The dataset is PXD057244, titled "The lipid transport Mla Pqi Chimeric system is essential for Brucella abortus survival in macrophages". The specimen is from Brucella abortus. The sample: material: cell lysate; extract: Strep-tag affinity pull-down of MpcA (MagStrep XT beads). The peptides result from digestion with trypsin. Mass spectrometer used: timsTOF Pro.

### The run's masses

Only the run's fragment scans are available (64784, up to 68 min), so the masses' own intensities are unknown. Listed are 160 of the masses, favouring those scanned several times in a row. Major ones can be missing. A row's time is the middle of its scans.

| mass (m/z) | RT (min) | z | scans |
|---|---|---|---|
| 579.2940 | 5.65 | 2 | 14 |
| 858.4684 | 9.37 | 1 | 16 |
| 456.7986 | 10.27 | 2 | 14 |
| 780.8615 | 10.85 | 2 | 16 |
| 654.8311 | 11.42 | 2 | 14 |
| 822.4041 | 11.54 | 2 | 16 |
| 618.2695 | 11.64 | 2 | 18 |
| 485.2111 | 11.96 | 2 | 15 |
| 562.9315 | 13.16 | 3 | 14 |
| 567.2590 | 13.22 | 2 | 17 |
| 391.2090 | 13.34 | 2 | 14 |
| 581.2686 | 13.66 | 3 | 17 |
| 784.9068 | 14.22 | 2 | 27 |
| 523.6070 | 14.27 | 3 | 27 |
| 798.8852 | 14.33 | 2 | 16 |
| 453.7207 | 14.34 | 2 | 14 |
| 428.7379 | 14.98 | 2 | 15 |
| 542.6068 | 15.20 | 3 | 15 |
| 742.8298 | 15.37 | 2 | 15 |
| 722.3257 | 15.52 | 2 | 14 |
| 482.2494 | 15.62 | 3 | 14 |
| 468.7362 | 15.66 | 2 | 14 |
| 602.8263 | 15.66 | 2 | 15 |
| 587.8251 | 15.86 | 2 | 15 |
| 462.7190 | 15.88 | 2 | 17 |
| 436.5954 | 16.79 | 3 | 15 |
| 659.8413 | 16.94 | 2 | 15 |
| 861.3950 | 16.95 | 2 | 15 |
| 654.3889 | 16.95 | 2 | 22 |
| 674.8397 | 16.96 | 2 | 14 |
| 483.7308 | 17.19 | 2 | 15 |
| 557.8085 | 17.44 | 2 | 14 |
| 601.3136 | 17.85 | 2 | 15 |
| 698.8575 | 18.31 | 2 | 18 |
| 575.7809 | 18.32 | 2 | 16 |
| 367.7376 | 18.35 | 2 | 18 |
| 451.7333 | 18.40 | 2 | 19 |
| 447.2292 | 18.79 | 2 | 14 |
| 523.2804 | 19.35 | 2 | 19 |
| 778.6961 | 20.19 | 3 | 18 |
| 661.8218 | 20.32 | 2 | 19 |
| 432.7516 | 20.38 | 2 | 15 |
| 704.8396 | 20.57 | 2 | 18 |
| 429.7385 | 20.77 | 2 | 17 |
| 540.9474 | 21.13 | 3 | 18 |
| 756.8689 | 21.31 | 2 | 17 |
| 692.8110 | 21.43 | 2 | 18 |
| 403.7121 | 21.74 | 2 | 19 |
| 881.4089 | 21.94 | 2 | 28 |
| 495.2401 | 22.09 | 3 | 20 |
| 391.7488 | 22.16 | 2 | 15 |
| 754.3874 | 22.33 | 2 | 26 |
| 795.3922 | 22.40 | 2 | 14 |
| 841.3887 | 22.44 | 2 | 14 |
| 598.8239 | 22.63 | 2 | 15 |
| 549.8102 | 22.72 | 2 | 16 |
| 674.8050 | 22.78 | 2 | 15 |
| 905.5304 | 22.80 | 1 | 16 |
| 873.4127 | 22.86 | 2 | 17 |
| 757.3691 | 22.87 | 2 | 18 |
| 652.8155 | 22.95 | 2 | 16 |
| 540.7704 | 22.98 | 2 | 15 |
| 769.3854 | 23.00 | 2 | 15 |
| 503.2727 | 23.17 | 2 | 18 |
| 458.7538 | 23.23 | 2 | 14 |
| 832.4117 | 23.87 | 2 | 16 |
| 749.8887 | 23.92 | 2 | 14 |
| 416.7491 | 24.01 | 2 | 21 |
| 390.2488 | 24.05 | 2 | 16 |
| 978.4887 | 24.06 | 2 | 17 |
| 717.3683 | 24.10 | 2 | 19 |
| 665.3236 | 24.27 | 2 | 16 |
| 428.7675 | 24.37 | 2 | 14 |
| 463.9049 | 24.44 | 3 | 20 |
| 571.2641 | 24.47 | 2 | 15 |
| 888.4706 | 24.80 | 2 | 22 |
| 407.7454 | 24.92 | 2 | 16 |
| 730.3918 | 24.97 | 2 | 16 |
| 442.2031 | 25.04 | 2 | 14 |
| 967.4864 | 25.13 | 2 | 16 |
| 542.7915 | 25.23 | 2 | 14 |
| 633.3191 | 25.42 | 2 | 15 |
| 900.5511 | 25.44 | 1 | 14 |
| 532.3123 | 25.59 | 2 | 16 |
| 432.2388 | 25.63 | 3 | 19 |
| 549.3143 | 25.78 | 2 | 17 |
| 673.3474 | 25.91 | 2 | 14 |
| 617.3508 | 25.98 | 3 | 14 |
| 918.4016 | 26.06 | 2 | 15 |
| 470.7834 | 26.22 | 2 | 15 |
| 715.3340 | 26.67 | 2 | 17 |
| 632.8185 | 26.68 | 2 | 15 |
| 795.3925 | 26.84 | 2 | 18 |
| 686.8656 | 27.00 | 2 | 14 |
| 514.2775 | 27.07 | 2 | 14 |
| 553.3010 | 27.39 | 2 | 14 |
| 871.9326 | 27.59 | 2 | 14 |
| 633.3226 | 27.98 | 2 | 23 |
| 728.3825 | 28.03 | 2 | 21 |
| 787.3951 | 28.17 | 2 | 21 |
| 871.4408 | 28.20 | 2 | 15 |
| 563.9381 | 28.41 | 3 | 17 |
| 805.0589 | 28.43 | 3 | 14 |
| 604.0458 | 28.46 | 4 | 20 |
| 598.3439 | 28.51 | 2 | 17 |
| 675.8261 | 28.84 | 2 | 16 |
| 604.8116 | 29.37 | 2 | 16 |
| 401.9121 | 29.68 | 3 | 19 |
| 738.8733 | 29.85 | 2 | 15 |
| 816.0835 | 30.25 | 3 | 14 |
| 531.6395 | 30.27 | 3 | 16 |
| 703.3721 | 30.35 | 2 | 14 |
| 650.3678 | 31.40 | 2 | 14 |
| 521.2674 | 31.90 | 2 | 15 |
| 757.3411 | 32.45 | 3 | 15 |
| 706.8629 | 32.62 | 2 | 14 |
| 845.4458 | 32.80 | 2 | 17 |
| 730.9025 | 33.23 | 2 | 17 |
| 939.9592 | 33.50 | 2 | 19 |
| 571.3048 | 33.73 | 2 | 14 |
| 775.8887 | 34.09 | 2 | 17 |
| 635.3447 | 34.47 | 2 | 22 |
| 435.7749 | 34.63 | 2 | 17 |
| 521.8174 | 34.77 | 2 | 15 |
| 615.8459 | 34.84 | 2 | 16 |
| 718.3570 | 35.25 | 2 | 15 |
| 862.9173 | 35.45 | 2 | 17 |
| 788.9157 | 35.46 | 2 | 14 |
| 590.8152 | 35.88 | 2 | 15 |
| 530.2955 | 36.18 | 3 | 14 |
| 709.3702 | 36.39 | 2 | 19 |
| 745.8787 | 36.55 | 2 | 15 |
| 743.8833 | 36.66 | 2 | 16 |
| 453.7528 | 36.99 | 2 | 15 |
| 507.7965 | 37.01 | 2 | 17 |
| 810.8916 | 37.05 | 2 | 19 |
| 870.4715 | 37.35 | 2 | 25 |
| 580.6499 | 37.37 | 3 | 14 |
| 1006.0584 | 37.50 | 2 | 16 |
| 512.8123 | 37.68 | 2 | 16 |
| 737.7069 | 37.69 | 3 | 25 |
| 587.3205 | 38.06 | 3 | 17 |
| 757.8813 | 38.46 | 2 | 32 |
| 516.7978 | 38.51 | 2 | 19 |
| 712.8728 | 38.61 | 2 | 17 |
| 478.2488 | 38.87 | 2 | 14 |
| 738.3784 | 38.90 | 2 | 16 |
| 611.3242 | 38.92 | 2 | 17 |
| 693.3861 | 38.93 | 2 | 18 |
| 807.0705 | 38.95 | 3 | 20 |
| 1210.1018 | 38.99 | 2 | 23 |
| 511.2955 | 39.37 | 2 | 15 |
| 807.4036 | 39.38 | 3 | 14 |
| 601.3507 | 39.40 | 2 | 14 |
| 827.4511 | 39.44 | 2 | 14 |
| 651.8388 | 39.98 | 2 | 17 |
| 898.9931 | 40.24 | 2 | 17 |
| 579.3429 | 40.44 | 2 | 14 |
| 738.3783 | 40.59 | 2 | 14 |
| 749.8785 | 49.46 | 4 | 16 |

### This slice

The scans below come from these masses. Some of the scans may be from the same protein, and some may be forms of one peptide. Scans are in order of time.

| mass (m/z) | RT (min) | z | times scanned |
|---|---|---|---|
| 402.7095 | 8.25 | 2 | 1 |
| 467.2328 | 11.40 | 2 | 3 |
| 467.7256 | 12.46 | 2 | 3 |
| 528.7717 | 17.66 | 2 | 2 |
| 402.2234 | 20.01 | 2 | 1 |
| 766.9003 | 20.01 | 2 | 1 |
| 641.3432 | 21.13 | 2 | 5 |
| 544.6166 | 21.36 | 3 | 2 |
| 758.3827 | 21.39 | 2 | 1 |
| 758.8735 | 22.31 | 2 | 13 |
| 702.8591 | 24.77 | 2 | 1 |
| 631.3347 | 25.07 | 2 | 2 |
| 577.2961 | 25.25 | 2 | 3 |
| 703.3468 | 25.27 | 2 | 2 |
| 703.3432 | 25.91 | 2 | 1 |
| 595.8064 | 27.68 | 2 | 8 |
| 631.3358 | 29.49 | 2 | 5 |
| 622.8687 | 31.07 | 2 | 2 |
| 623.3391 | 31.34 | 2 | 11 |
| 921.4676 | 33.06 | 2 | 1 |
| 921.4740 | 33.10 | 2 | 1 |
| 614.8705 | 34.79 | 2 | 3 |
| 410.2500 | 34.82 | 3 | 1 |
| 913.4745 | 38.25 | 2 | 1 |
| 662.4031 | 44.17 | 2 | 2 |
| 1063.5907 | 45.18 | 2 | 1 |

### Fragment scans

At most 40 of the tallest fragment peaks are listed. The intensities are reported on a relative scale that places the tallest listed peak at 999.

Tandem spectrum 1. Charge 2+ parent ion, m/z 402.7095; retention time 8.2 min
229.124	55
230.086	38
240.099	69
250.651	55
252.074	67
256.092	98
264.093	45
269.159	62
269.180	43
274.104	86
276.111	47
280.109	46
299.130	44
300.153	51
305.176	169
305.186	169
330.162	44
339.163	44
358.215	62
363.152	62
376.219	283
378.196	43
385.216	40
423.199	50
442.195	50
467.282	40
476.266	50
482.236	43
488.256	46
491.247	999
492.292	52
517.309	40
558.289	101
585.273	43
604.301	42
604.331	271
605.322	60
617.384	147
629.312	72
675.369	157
Match: EAIDASAK [99%]
Annotated peaks: internal DAS-H2O (256.092), internal DAS (274.104), y3 (305.186), y4 (376.219), y5 (491.247), y6 (604.331), y7 (675.369)

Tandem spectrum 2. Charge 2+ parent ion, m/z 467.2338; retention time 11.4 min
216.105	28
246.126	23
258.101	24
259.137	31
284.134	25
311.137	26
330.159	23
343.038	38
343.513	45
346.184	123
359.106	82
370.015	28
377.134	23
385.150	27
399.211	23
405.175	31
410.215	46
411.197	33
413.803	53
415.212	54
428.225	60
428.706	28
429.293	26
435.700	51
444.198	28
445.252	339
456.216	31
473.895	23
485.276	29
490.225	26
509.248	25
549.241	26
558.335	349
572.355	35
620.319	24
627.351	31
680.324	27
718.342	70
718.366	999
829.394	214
Match: SQC[+57.0215]LVNGR [99%]
Annotated peaks: y3 (346.184), b3-NH3 (359.106), y4-NH3 (428.225), y4 (445.252), y5 (558.335), y6 (718.366), y7-NH3 (829.394)

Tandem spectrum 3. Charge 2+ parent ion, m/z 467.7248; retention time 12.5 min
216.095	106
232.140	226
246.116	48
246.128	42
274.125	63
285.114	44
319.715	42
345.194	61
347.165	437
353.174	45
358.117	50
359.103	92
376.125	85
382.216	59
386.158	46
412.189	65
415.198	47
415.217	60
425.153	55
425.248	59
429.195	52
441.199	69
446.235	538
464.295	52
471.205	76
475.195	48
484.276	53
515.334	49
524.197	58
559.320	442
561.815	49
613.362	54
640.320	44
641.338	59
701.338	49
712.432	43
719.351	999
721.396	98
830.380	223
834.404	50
Against scan 2, this peptide measures about 0.98 Da heavier. Moved by the same mass: scan 2's y3 to 347.165, y4 to 446.235, y5 to 559.320, y6 to 719.351.
Match: SQC[+57.0215]LVN[+0.9840]GR [99%]
Annotated peaks: b2 (216.095), y2 (232.140), y3 (347.165), b3-H2O (358.117), b3-NH3 (359.103), b3 (376.125), y4 (446.235), b4-H2O (471.205), y5 (559.320), y6 (719.351), y7-NH3 (830.380)

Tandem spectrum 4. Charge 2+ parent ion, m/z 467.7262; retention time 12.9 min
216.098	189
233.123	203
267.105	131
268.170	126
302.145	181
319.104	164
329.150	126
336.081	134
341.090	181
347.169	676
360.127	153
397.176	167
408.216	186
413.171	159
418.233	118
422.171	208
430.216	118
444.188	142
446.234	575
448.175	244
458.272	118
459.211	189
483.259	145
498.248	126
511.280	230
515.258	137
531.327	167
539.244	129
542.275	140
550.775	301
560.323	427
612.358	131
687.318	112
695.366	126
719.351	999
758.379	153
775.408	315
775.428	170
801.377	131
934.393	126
Same precursor as scan 3 and at about the same time. The peaks in common include scan 3's b2, y3, y4 and y6.
Match: SQC[+57.0215]LVN[+0.9840]GR [90%]
Annotated peaks: b2 (216.098), y3 (347.169), y4 (446.234), precursor-NH3 2+ (459.211), y6 (719.351)

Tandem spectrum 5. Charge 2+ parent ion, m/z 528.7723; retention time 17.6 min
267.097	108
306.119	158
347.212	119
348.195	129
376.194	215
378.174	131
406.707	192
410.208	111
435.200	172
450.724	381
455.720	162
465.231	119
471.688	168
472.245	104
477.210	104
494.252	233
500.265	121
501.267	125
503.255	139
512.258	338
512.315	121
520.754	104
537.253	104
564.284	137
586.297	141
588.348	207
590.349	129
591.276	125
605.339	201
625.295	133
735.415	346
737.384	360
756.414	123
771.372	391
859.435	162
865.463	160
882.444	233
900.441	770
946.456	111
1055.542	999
Match: GVYDKFAEK [95%]
Annotated peaks: y7 2+ (450.724), b8 2+ (455.720), y4 (494.252), y8 2+ (500.265), y5-NH3 (605.339), y6 (737.384), y7-H2O (882.444), y7 (900.441)

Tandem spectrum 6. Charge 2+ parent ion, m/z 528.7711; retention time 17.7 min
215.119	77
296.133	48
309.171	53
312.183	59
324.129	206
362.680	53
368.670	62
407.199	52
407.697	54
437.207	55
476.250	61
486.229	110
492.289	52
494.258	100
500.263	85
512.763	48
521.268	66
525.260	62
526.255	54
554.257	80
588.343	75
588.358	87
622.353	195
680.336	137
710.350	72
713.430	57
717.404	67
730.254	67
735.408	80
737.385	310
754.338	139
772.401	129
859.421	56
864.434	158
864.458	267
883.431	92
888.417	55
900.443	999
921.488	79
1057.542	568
The same precursor as scan 5 and at about the same time. Recurring here: scan 5's y4, y6, y7 and y8 2+.
Match: GVYDKFAEK [99%]
Annotated peaks: y4-H2O (476.250), y4 (494.258), y8 2+ (500.263), internal YDKF (554.257), y5 (622.353), b6 (710.350), y6 (737.385), y7 (900.443)

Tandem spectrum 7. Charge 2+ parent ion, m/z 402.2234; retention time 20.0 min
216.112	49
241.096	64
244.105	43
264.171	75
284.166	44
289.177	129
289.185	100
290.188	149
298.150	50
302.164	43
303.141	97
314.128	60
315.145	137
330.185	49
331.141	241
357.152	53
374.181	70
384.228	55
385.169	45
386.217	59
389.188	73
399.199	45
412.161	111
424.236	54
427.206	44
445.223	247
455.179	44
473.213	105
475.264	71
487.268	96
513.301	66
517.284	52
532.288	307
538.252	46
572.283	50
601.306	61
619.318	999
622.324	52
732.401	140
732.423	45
Match: ALSGWAAK [99%]
Annotated peaks: y3 (289.185), internal GWA (315.145), internal SGW (331.141), y4 (475.264), y5 (532.288), y6-H2O (601.306), y6 (619.318), y7 (732.401)

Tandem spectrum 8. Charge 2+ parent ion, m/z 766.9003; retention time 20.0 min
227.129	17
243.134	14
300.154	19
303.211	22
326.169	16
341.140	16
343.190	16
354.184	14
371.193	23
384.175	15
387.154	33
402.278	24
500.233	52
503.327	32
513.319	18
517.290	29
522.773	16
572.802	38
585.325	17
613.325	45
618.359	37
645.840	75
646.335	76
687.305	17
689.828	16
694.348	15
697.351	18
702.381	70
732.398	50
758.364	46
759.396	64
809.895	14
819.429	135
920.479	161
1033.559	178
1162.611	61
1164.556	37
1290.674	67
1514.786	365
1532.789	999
Match: EIGAELTSNDTVRK [99%]
Annotated peaks: b2 (243.134), b3 (300.154), y2 (303.211), b4 (371.193), y3 (402.278), b5 (500.233), y4 (503.327), y9 2+ (517.290), y10-H2O 2+ (572.802), a6 (585.325), b6 (613.325), y5 (618.359), y12 2+ (645.840), y13 2+ (702.381), y6 (732.398), y7 (819.429), y8 (920.479), y9 (1033.559), y10 (1162.611), y12 (1290.674), precursor (1532.789)

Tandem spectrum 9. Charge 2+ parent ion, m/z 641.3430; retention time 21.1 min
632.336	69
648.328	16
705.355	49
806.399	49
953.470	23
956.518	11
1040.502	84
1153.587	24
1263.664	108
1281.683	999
Match: KLSFTGSTEVGR [99%]
Annotated peaks: precursor-H2O 2+ (632.336), y6 (648.328), y7 (705.355), y8 (806.399), y9 (953.470), y10 (1040.502), y11 (1153.587), precursor (1281.683)

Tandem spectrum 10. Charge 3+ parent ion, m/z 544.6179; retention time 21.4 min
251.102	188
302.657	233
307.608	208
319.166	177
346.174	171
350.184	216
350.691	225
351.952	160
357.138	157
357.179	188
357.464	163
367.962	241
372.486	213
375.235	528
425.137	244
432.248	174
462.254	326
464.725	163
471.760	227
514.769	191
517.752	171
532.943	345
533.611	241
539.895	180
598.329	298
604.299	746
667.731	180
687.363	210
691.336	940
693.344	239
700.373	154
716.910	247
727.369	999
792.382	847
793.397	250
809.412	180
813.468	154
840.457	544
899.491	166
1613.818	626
Match: AREIGAELTSNDTVR [90%]
Annotated peaks: y5 2+ (302.657), y6 2+ (346.174), y3 (375.235), b9-H2O 2+ (462.254), b10 2+ (514.769), y9 2+ (517.752), b6 (598.329), y5 (604.299), y6 (691.336), b7 (727.369), y7 (792.382), b8 (840.457)

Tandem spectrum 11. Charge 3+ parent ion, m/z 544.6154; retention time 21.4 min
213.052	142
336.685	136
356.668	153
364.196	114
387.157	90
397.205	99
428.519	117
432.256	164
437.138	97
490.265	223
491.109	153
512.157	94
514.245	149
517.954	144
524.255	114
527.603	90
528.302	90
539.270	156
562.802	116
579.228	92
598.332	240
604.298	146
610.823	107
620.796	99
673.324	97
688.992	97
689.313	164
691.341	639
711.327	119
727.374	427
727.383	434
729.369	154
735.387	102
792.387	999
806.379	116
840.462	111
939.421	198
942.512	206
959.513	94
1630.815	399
Same precursor as scan 10 and at about the same time. Shared peaks include scan 10's b6, b7, b8, y6 and y7.
Match: AREIGAELTSNDTVR [99%]
Annotated peaks: b7 2+ (364.196), y4 (490.265), b6 (598.332), b12-NH3 2+ (620.796), y6-H2O (673.324), y6 (691.341), b7 (727.374), b14 2+ (729.369), y7 (792.387), b8 (840.462)

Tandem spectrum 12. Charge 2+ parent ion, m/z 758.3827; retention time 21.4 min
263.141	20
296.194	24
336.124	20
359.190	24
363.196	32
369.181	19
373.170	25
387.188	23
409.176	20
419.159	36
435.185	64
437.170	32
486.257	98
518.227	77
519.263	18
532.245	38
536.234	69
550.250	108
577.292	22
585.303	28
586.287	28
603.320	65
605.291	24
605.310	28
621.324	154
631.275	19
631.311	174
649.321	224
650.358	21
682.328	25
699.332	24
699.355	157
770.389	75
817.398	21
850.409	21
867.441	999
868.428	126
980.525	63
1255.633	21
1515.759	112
Match: VYGDTIPAPQNGQR [90%]
Annotated peaks: b2 (263.141), internal GDTI (387.188), b4 (435.185), b5-H2O (518.227), b5 (536.234), a6 (621.324), b6-H2O (631.311), b6 (649.321), y6-NH3 (682.328), y6 (699.355), y7 (770.389), b8 (817.398), y8-NH3 (850.409), y8 (867.441), y9 (980.525), precursor (1515.759)

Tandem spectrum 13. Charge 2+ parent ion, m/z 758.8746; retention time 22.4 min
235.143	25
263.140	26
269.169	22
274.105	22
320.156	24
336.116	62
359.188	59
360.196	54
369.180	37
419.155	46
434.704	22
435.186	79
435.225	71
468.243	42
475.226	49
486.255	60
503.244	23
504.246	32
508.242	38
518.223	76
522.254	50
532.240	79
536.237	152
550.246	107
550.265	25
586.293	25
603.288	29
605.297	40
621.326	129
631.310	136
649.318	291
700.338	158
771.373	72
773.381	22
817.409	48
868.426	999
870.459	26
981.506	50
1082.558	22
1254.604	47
Against scan 12, the neutral mass is about 0.98 Da heavier. Shared peaks include that scan's b2, b4, b5, b6 and b8. Shifted by that mass: that scan's y6 to 700.338, y7 to 771.373, y8 to 868.426, y9 to 981.506.
Match: VYGDTIPAPQN[+0.9840]GQR [98%]
Annotated peaks: a2 (235.143), b2 (263.140), internal GDT (274.105), b3 (320.156), y3 (360.196), b4 (435.186), y4 (475.226), a5 (508.242), b5-H2O (518.223), b5 (536.237), y5 (603.288), a6 (621.326), b6-H2O (631.310), b6 (649.318), y6 (700.338), y7 (771.373), b8 (817.409), y8 (868.426), y9 (981.506), y10 (1082.558), y12 (1254.604)

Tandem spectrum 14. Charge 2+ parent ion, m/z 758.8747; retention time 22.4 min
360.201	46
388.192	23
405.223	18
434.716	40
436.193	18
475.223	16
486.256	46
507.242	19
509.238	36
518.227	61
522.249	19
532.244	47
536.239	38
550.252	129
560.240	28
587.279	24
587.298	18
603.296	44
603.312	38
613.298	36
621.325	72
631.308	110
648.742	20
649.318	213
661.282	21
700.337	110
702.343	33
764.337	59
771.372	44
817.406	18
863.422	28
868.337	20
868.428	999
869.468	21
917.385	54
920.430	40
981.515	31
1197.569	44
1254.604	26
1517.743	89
Same precursor as scan 13 and at about the same time. Recurring here: that scan's b8, y3, y4, y6, y7, y8, y9 and y12.
Match: VYGDTIPAPQN[+0.9840]GQR [98%]
Annotated peaks: y3 (360.201), y8 2+ (434.716), y4 (475.223), internal PAPQN[+0.9840] (509.238), b5-H2O (518.227), b5 (536.239), a6 (621.325), b6-H2O (631.308), b6 (649.318), y6 (700.337), y7 (771.372), b8 (817.406), y8 (868.428), y9 (981.515), y11 (1197.569), y12 (1254.604)

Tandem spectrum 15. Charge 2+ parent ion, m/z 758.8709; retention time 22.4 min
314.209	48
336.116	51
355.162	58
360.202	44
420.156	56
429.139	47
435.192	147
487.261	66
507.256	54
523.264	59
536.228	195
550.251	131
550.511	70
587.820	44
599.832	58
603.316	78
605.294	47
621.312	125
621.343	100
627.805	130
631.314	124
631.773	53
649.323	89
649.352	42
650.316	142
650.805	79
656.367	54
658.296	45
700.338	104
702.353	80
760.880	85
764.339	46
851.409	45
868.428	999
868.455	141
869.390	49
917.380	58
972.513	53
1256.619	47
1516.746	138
The same precursor as scan 13 and at about the same time. Recurring here: scan 13's b4, b5, b6, y3, y6 and y8.
Match: VYGDTIPAPQN[+0.9840]GQR [75%]
Annotated peaks: y3 (360.202), b4 (435.192), b5 (536.228), y12 2+ (627.805), b6-H2O (631.314), b6 (649.323), y6 (700.338), y8-NH3 (851.409), y8 (868.428), precursor (1516.746)

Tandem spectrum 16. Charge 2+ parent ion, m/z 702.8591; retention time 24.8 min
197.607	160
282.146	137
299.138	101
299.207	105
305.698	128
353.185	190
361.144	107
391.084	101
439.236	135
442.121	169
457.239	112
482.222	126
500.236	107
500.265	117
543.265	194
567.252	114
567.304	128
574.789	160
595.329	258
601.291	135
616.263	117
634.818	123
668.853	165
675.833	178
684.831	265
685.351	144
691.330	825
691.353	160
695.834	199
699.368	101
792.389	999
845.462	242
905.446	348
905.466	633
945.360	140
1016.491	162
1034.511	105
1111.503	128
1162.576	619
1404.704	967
Against scan 8, this peptide measures about 128.08 Da lighter. Shared peaks include that scan's b5. Moved by the same mass: that scan's y7 to 691.330 (y6 here), y8 to 792.389 (y7 here), y9 to 905.466 (y8 here), y10 to 1034.511 (y9 here), y12 to 1162.576 (y11 here).
Match: EIGAELTSNDTVR [90%]
Annotated peaks: b3-H2O (282.146), b4-H2O (353.185), b5-H2O (482.222), b5 (500.236), y6 (691.330), y7 (792.389), y8 (905.466), y9-H2O (1016.491), y9 (1034.511), y11 (1162.576), precursor (1404.704)

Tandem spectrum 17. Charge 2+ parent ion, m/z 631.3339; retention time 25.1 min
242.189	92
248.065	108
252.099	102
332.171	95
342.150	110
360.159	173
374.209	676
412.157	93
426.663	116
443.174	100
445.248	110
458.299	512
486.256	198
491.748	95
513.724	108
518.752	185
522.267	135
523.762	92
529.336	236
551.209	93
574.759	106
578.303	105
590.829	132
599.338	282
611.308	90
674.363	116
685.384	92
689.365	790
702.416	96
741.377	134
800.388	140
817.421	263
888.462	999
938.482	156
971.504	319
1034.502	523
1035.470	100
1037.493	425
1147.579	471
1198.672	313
Match: LLM[+15.9949]AQC[+57.0215]APTIK [99%]
Annotated peaks: b3 (374.209), b4 (445.248), y4 (458.299), y5 (529.336), precursor-CH4SO 2+ (599.338), y6 (689.365), y7-NH3 (800.388), y7 (817.421), y8 (888.462), b9-CH4SO (938.482)

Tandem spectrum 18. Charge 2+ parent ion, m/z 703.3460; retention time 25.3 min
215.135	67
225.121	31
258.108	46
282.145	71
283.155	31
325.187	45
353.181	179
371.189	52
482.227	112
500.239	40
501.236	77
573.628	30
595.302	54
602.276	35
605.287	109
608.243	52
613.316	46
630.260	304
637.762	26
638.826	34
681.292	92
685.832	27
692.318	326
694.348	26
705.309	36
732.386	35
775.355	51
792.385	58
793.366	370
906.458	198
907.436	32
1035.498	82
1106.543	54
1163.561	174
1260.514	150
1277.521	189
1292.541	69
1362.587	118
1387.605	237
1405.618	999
Against scan 16, the neutral mass is about 0.97 Da heavier. Recurring here: that scan's b5. Shifted by that mass: that scan's y6 to 692.318, y7 to 793.366, y8 to 906.458, y9 to 1035.498, y11 to 1163.561.
Match: EIGAELTSN[+0.9840]DTVR [90%]
Annotated peaks: a2 (215.135), b2-H2O (225.121), internal GAE (258.108), b3-H2O (282.145), b4-H2O (353.181), b4 (371.189), b5-H2O (482.227), b5 (500.239), b6-H2O (595.302), y5 (605.287), b6 (613.316), y12 2+ (638.826), y6 (692.318), precursor-H2O 2+ (694.348), y7-H2O (775.355), y7 (793.366), y8 (906.458), y9 (1035.498), y10 (1106.543), y11 (1163.561)

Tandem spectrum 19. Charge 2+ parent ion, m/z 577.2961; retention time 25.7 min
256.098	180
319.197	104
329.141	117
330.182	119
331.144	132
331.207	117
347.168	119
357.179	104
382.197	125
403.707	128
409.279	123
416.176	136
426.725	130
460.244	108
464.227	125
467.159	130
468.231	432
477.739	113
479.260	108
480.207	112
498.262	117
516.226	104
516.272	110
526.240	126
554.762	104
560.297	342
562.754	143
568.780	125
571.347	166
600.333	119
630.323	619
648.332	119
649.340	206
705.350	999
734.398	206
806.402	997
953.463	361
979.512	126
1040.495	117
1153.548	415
Relative to scan 9, the neutral mass is about 128.09 Da lighter. Recurring here: scan 9's y6, y7, y8, y9 and y10.
Match: LSFTGSTEVGR [99%]
Annotated peaks: b3-H2O (330.182), y3 (331.207), y8 2+ (403.707), y4 (460.244), y9-H2O 2+ (468.231), precursor-NH3 2+ (568.780), y6-H2O (630.323), y6 (648.332), y7 (705.350), y8 (806.402), y9 (953.463), y10 (1040.495)

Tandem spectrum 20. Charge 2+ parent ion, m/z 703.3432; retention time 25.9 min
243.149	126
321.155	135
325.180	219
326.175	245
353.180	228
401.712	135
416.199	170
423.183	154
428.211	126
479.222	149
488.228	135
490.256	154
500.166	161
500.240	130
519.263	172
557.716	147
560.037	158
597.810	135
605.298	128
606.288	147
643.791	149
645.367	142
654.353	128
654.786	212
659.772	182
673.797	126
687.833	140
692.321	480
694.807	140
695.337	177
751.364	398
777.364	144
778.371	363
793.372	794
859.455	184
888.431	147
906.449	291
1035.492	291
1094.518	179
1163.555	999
Same precursor as scan 18. The peaks in common include scan 18's b5, y5, y6, y7, y8, y9 and y11.
Match: EIGAELTSN[+0.9840]DTVR [98%]
Annotated peaks: b4-H2O (353.180), y4 (490.256), b5 (500.240), y5 (605.298), y6 (692.321), y7 (793.372), y8-H2O (888.431), y8 (906.449), y9 (1035.492), y11 (1163.555)

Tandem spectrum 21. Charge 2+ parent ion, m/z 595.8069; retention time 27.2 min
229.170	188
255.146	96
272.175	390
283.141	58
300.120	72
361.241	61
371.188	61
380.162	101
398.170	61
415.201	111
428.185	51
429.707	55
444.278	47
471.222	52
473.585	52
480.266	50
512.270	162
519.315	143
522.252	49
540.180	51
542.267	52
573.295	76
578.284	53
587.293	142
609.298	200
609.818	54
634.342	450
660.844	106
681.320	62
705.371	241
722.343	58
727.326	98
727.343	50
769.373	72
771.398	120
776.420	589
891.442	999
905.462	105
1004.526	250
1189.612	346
Match: WIDAADGTTIK [99%]
Annotated peaks: a2 (272.175), y3 (361.241), b3 (415.201), y4-H2O (444.278), y5 (519.315), precursor-NH3 2+ (587.293), y6 (634.342), y7 (705.371), y8 (776.420), y9 (891.442), y10 (1004.526)

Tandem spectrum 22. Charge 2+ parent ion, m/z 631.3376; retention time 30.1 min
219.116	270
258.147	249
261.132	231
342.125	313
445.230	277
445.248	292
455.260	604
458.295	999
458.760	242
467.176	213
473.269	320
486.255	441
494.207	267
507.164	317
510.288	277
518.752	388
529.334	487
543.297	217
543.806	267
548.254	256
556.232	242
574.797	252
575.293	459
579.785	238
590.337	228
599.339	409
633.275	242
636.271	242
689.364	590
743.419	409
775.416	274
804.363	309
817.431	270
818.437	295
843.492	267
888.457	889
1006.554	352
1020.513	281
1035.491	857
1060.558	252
Same precursor as scan 17, but 5 min later. Recurring here: scan 17's b4, y4, y5, y6, y7 and y8.
Match: LLM[+15.9949]AQC[+57.0215]APTIK [99%]
Annotated peaks: b4 (445.248), y4 (458.295), y5 (529.334), y10 2+ (574.797), precursor-CH4SO 2+ (599.339), y6 (689.364), b7 (804.363), y7 (817.431), y8 (888.457), y9 (1035.491)

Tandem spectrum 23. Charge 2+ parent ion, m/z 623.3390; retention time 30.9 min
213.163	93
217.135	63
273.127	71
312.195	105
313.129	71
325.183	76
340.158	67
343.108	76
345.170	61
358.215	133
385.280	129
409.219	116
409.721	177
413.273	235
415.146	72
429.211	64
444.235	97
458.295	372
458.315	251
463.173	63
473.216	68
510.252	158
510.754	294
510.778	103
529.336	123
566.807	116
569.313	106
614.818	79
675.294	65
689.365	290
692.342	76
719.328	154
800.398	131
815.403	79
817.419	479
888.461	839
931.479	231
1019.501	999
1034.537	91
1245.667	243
Relative to scan 17, the neutral mass is about 15.99 Da lighter. Shared peaks include scan 17's y4, y5, y6, y7 and y8. Shifted by that mass: scan 17's b3 to 358.215.
Match: LLMAQC[+57.0215]APTIK [99%]
Annotated peaks: b3 (358.215), y7 2+ (409.219), y4 (458.295), y9 2+ (510.252), y5 (529.336), y10 2+ (566.807), precursor-NH3 2+ (614.818), y6 (689.365), y7-NH3 (800.398), y7 (817.419), y8 (888.461), y9 (1019.501), precursor (1245.667)

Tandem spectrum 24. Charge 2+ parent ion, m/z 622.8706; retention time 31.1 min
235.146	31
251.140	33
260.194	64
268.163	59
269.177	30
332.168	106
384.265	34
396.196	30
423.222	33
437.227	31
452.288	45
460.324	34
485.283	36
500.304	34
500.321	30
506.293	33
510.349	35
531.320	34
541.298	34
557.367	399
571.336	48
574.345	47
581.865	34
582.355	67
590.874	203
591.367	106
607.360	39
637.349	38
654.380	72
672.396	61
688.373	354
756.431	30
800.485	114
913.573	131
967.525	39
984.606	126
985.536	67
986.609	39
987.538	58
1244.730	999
Match: M[+15.9949]LALKDPSLLK [99%]
Annotated peaks: y2 (260.194), b3-CH4SO (268.163), b3 (332.168), b10-NH3 2+ (541.298), y5 (557.367), y6-H2O (654.380), y6 (672.396), b6 (688.373), y7 (800.485), y8 (913.573), b9-H2O (967.525), y9 (984.606), b9 (985.536), precursor (1244.730)

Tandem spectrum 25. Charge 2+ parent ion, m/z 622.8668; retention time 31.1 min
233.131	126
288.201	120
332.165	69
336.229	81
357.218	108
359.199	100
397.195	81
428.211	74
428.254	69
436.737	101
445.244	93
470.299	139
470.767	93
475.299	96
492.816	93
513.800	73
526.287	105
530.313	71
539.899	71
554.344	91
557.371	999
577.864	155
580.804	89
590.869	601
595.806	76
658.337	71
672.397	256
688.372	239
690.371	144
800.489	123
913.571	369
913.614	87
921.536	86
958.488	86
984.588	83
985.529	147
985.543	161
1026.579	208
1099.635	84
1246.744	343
Same precursor as scan 24 and at about the same time. The peaks in common include scan 24's b3, b6, b9, y5, y6, y7 and y8.
Match: M[+15.9949]LALKDPSLLK [99%]
Annotated peaks: a2 (233.131), b3 (332.165), b8-NH3 2+ (428.211), internal ALKD (428.254), b8 2+ (436.737), b4 (445.244), y9 2+ (492.816), y5 (557.371), precursor-CH4SO 2+ (590.869), y6 (672.397), b6 (688.372), y7 (800.489), y8 (913.571), b9 (985.543)

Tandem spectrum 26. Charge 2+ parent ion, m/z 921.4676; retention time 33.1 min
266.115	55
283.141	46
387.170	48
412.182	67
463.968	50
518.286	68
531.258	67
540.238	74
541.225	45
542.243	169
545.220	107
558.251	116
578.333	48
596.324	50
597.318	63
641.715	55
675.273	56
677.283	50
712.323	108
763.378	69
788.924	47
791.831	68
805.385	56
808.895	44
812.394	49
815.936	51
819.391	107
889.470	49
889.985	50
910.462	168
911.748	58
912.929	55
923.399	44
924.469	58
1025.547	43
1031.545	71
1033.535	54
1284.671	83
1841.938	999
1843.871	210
Match: VGNGTEPGVVIGPM[+15.9949]IEEK [90%]
Annotated peaks: b5-NH3 (412.182), y4 (518.286), b6-H2O (540.238), b6-NH3 (541.225), b6 (558.251), b8 (712.323), y7 (819.391), precursor-CH4SO 2+ (889.470), b10 (910.462), y9 (1031.545), y12 (1284.671), precursor (1841.938)

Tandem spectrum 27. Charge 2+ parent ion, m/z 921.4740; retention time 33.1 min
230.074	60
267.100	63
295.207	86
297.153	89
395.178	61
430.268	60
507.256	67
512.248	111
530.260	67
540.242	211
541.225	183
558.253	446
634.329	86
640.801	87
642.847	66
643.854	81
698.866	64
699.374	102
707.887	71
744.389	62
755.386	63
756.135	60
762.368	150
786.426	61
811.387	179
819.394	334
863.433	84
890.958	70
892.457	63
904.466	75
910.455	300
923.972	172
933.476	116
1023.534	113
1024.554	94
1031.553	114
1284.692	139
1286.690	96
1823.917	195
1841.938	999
Same precursor as scan 26 and at about the same time. Recurring here: scan 26's b6, b10, y7, y9 and y12.
Match: VGNGTEPGVVIGPM[+15.9949]IEEK [90%]
Annotated peaks: a6 (530.260), b6-H2O (540.242), b6-NH3 (541.225), b6 (558.253), y12-NH3 2+ (634.329), y12 2+ (642.847), y13-NH3 2+ (698.866), y6 (762.368), b9 (811.387), y7 (819.394), y17-NH3 2+ (863.433), b10-H2O (892.457), b10 (910.455), b11 (1023.534), y9 (1031.553), y12 (1284.692), precursor (1841.938)

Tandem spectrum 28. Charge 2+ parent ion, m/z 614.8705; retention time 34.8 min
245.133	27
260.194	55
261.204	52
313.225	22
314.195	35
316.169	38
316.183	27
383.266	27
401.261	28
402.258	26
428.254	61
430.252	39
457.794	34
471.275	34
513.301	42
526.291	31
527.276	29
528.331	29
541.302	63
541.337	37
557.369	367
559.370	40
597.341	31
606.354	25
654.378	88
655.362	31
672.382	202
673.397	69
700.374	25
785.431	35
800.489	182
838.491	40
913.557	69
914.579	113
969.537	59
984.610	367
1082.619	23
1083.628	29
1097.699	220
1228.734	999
Compared with scan 25, the neutral mass is about 15.99 Da lighter. Shared peaks include that scan's y5, y7 and y8. Moved by the same mass: scan 25's b3 to 316.169, b6 to 672.382, b9 to 969.537.
Match: MLALKDPSLLK [99%]
Annotated peaks: b2 (245.133), y2 (260.194), internal ALK (313.225), b3 (316.169), internal ALKD (428.254), y5 (557.369), precursor-NH3 2+ (606.354), y6-H2O (654.378), y6-NH3 (655.362), b6 (672.382), y7 (800.489), y8 (913.557), b9 (969.537), y9 (984.610), b10 (1082.619), b10 M+1 (1083.628), y10 (1097.699), precursor (1228.734)

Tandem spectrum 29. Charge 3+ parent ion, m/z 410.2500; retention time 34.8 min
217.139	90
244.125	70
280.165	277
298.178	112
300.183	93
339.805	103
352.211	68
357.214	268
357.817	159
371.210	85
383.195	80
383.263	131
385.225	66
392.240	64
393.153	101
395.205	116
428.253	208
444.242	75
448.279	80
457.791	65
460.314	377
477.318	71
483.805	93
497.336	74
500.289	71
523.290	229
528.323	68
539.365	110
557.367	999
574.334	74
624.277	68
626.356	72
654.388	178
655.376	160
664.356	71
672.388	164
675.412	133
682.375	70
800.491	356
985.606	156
The same neutral mass as scan 28, in a different charge state and at about the same time. Recurring here: that scan's b6, y5 and y7.
Match: MLALKDPSLLK [90%]
Annotated peaks: a2 (217.139), internal PSL-H2O (280.165), internal PSL (298.178), internal LKD (357.214), b7 2+ (385.225), y7-NH3 2+ (392.240), internal ALKD (428.253), y8-H2O 2+ (448.279), y4 (460.314), y9-H2O 2+ (483.805), y5-H2O (539.365), y5 (557.367), y6-H2O (654.388), y6-NH3 (655.376), b6 (672.388), y7 (800.491)

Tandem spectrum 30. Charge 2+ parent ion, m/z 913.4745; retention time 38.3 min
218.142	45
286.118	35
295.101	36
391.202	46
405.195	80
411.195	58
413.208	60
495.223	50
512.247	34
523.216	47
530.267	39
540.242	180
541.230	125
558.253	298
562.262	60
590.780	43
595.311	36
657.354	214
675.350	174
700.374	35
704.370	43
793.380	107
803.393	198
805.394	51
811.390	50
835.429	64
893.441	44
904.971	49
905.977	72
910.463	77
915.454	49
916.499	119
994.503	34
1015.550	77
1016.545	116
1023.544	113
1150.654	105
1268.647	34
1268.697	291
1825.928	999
Compared with scan 26, this peptide measures about 15.99 Da lighter. The peaks in common include scan 26's b6 and b10. Moved by the same mass: that scan's y7 to 803.393, y9 to 1015.550, y12 to 1268.697.
Match: VGNGTEPGVVIGPMIEEK [90%]
Annotated peaks: y3 (405.195), b5-H2O (411.195), b6-H2O (540.242), b6-NH3 (541.230), b6 (558.253), b9-H2O (793.380), y7 (803.393), b9 (811.390), y16 2+ (835.429), b10-NH3 (893.441), precursor-NH3 2+ (904.971), b10 (910.463), y8 (916.499), y9 (1015.550), b11 (1023.544), y12 (1268.697), precursor (1825.928)

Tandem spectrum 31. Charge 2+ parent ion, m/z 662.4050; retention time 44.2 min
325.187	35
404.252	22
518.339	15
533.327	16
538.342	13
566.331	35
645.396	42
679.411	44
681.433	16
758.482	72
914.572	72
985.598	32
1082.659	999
Match: AGIPAGVLQIVTGK [90%]
Annotated peaks: internal PAGV (325.187), y4 (404.252), b7 (566.331), y6 (645.396), b8 (679.411), y7 (758.482), y9 (914.572), y10 (985.598), y11 (1082.659)

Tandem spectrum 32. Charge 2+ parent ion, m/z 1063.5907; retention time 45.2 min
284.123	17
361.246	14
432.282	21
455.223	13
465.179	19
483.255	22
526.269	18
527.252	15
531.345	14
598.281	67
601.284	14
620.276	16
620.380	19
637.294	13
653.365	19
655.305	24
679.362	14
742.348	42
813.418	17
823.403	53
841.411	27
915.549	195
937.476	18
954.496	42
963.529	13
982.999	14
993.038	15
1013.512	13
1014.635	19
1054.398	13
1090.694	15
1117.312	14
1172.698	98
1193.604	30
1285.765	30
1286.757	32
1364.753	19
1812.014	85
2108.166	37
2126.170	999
Match: VTNPADGSVIGTVPSLSVATIK [99%]
Annotated peaks: internal PAD (284.123), y3 (361.246), y4 (432.282), b5 (483.255), y5 (531.345), b6 (598.281), b7-H2O (637.294), b7 (655.305), b8 (742.348), b9-H2O (823.403), b9 (841.411), y9 (915.549), b10-NH3 (937.476), b10 (954.496), y20 2+ (963.529), y10 (1014.635), y12 (1172.698), b13-H2O (1193.604), y13 (1285.765), y13 M+1 (1286.757), y19 (1812.014), precursor (2126.170)

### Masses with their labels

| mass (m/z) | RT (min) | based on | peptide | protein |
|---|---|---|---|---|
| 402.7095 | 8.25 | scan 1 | EAIDASAK | gabD |
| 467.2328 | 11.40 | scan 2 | SQC[+57.0215]LVNGR | gabD |
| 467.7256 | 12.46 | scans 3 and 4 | SQC[+57.0215]LVN[+0.9840]GR | gabD |
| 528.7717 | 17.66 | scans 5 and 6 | GVYDKFAEK | gabD |
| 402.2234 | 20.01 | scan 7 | ALSGWAAK | gabD |
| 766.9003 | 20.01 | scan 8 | EIGAELTSNDTVRK | gabD |
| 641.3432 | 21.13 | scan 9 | KLSFTGSTEVGR | gabD |
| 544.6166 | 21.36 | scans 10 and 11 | AREIGAELTSNDTVR | gabD |
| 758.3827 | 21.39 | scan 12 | VYGDTIPAPQNGQR | gabD |
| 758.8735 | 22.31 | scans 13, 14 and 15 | VYGDTIPAPQN[+0.9840]GQR | gabD |
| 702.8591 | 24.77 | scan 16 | EIGAELTSNDTVR | gabD |
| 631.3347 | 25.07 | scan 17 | LLM[+15.9949]AQC[+57.0215]APTIK | gabD |
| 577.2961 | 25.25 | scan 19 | LSFTGSTEVGR | gabD |
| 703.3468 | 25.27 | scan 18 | EIGAELTSN[+0.9840]DTVR | gabD |
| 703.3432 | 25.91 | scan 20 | EIGAELTSN[+0.9840]DTVR | gabD |
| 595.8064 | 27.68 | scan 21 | WIDAADGTTIK | gabD |
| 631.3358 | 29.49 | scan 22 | LLM[+15.9949]AQC[+57.0215]APTIK | gabD |
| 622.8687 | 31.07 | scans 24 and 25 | M[+15.9949]LALKDPSLLK | gabD |
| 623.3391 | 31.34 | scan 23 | LLMAQC[+57.0215]APTIK | gabD |
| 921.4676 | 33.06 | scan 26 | VGNGTEPGVVIGPM[+15.9949]IEEK | gabD |
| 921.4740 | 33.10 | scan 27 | VGNGTEPGVVIGPM[+15.9949]IEEK | gabD |
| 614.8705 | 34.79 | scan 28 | MLALKDPSLLK | gabD |
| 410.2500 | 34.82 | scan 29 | MLALKDPSLLK | gabD |
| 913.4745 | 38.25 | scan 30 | VGNGTEPGVVIGPMIEEK | gabD |
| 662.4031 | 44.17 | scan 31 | AGIPAGVLQIVTGK | gabD |
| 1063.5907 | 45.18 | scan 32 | VTNPADGSVIGTVPSLSVATIK | gabD |

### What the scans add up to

- Scans 1, 2, 3, 4, 5, 6, 7, 8, 9, 10, 11, 12, 13, 14, 16, 17, 18, 19, 20, 21, 22, 23, 24, 25, 26, 27, 28, 29, 30, 31 and 32: 16 peptides of GabD, succinate-semialdehyde dehydrogenase (gabD, Q57BN6). These scans cover residues 1-68, 127-140, 200-251, 301-309 and 319-336 of its 483 residues. Scan 15 may belong here too.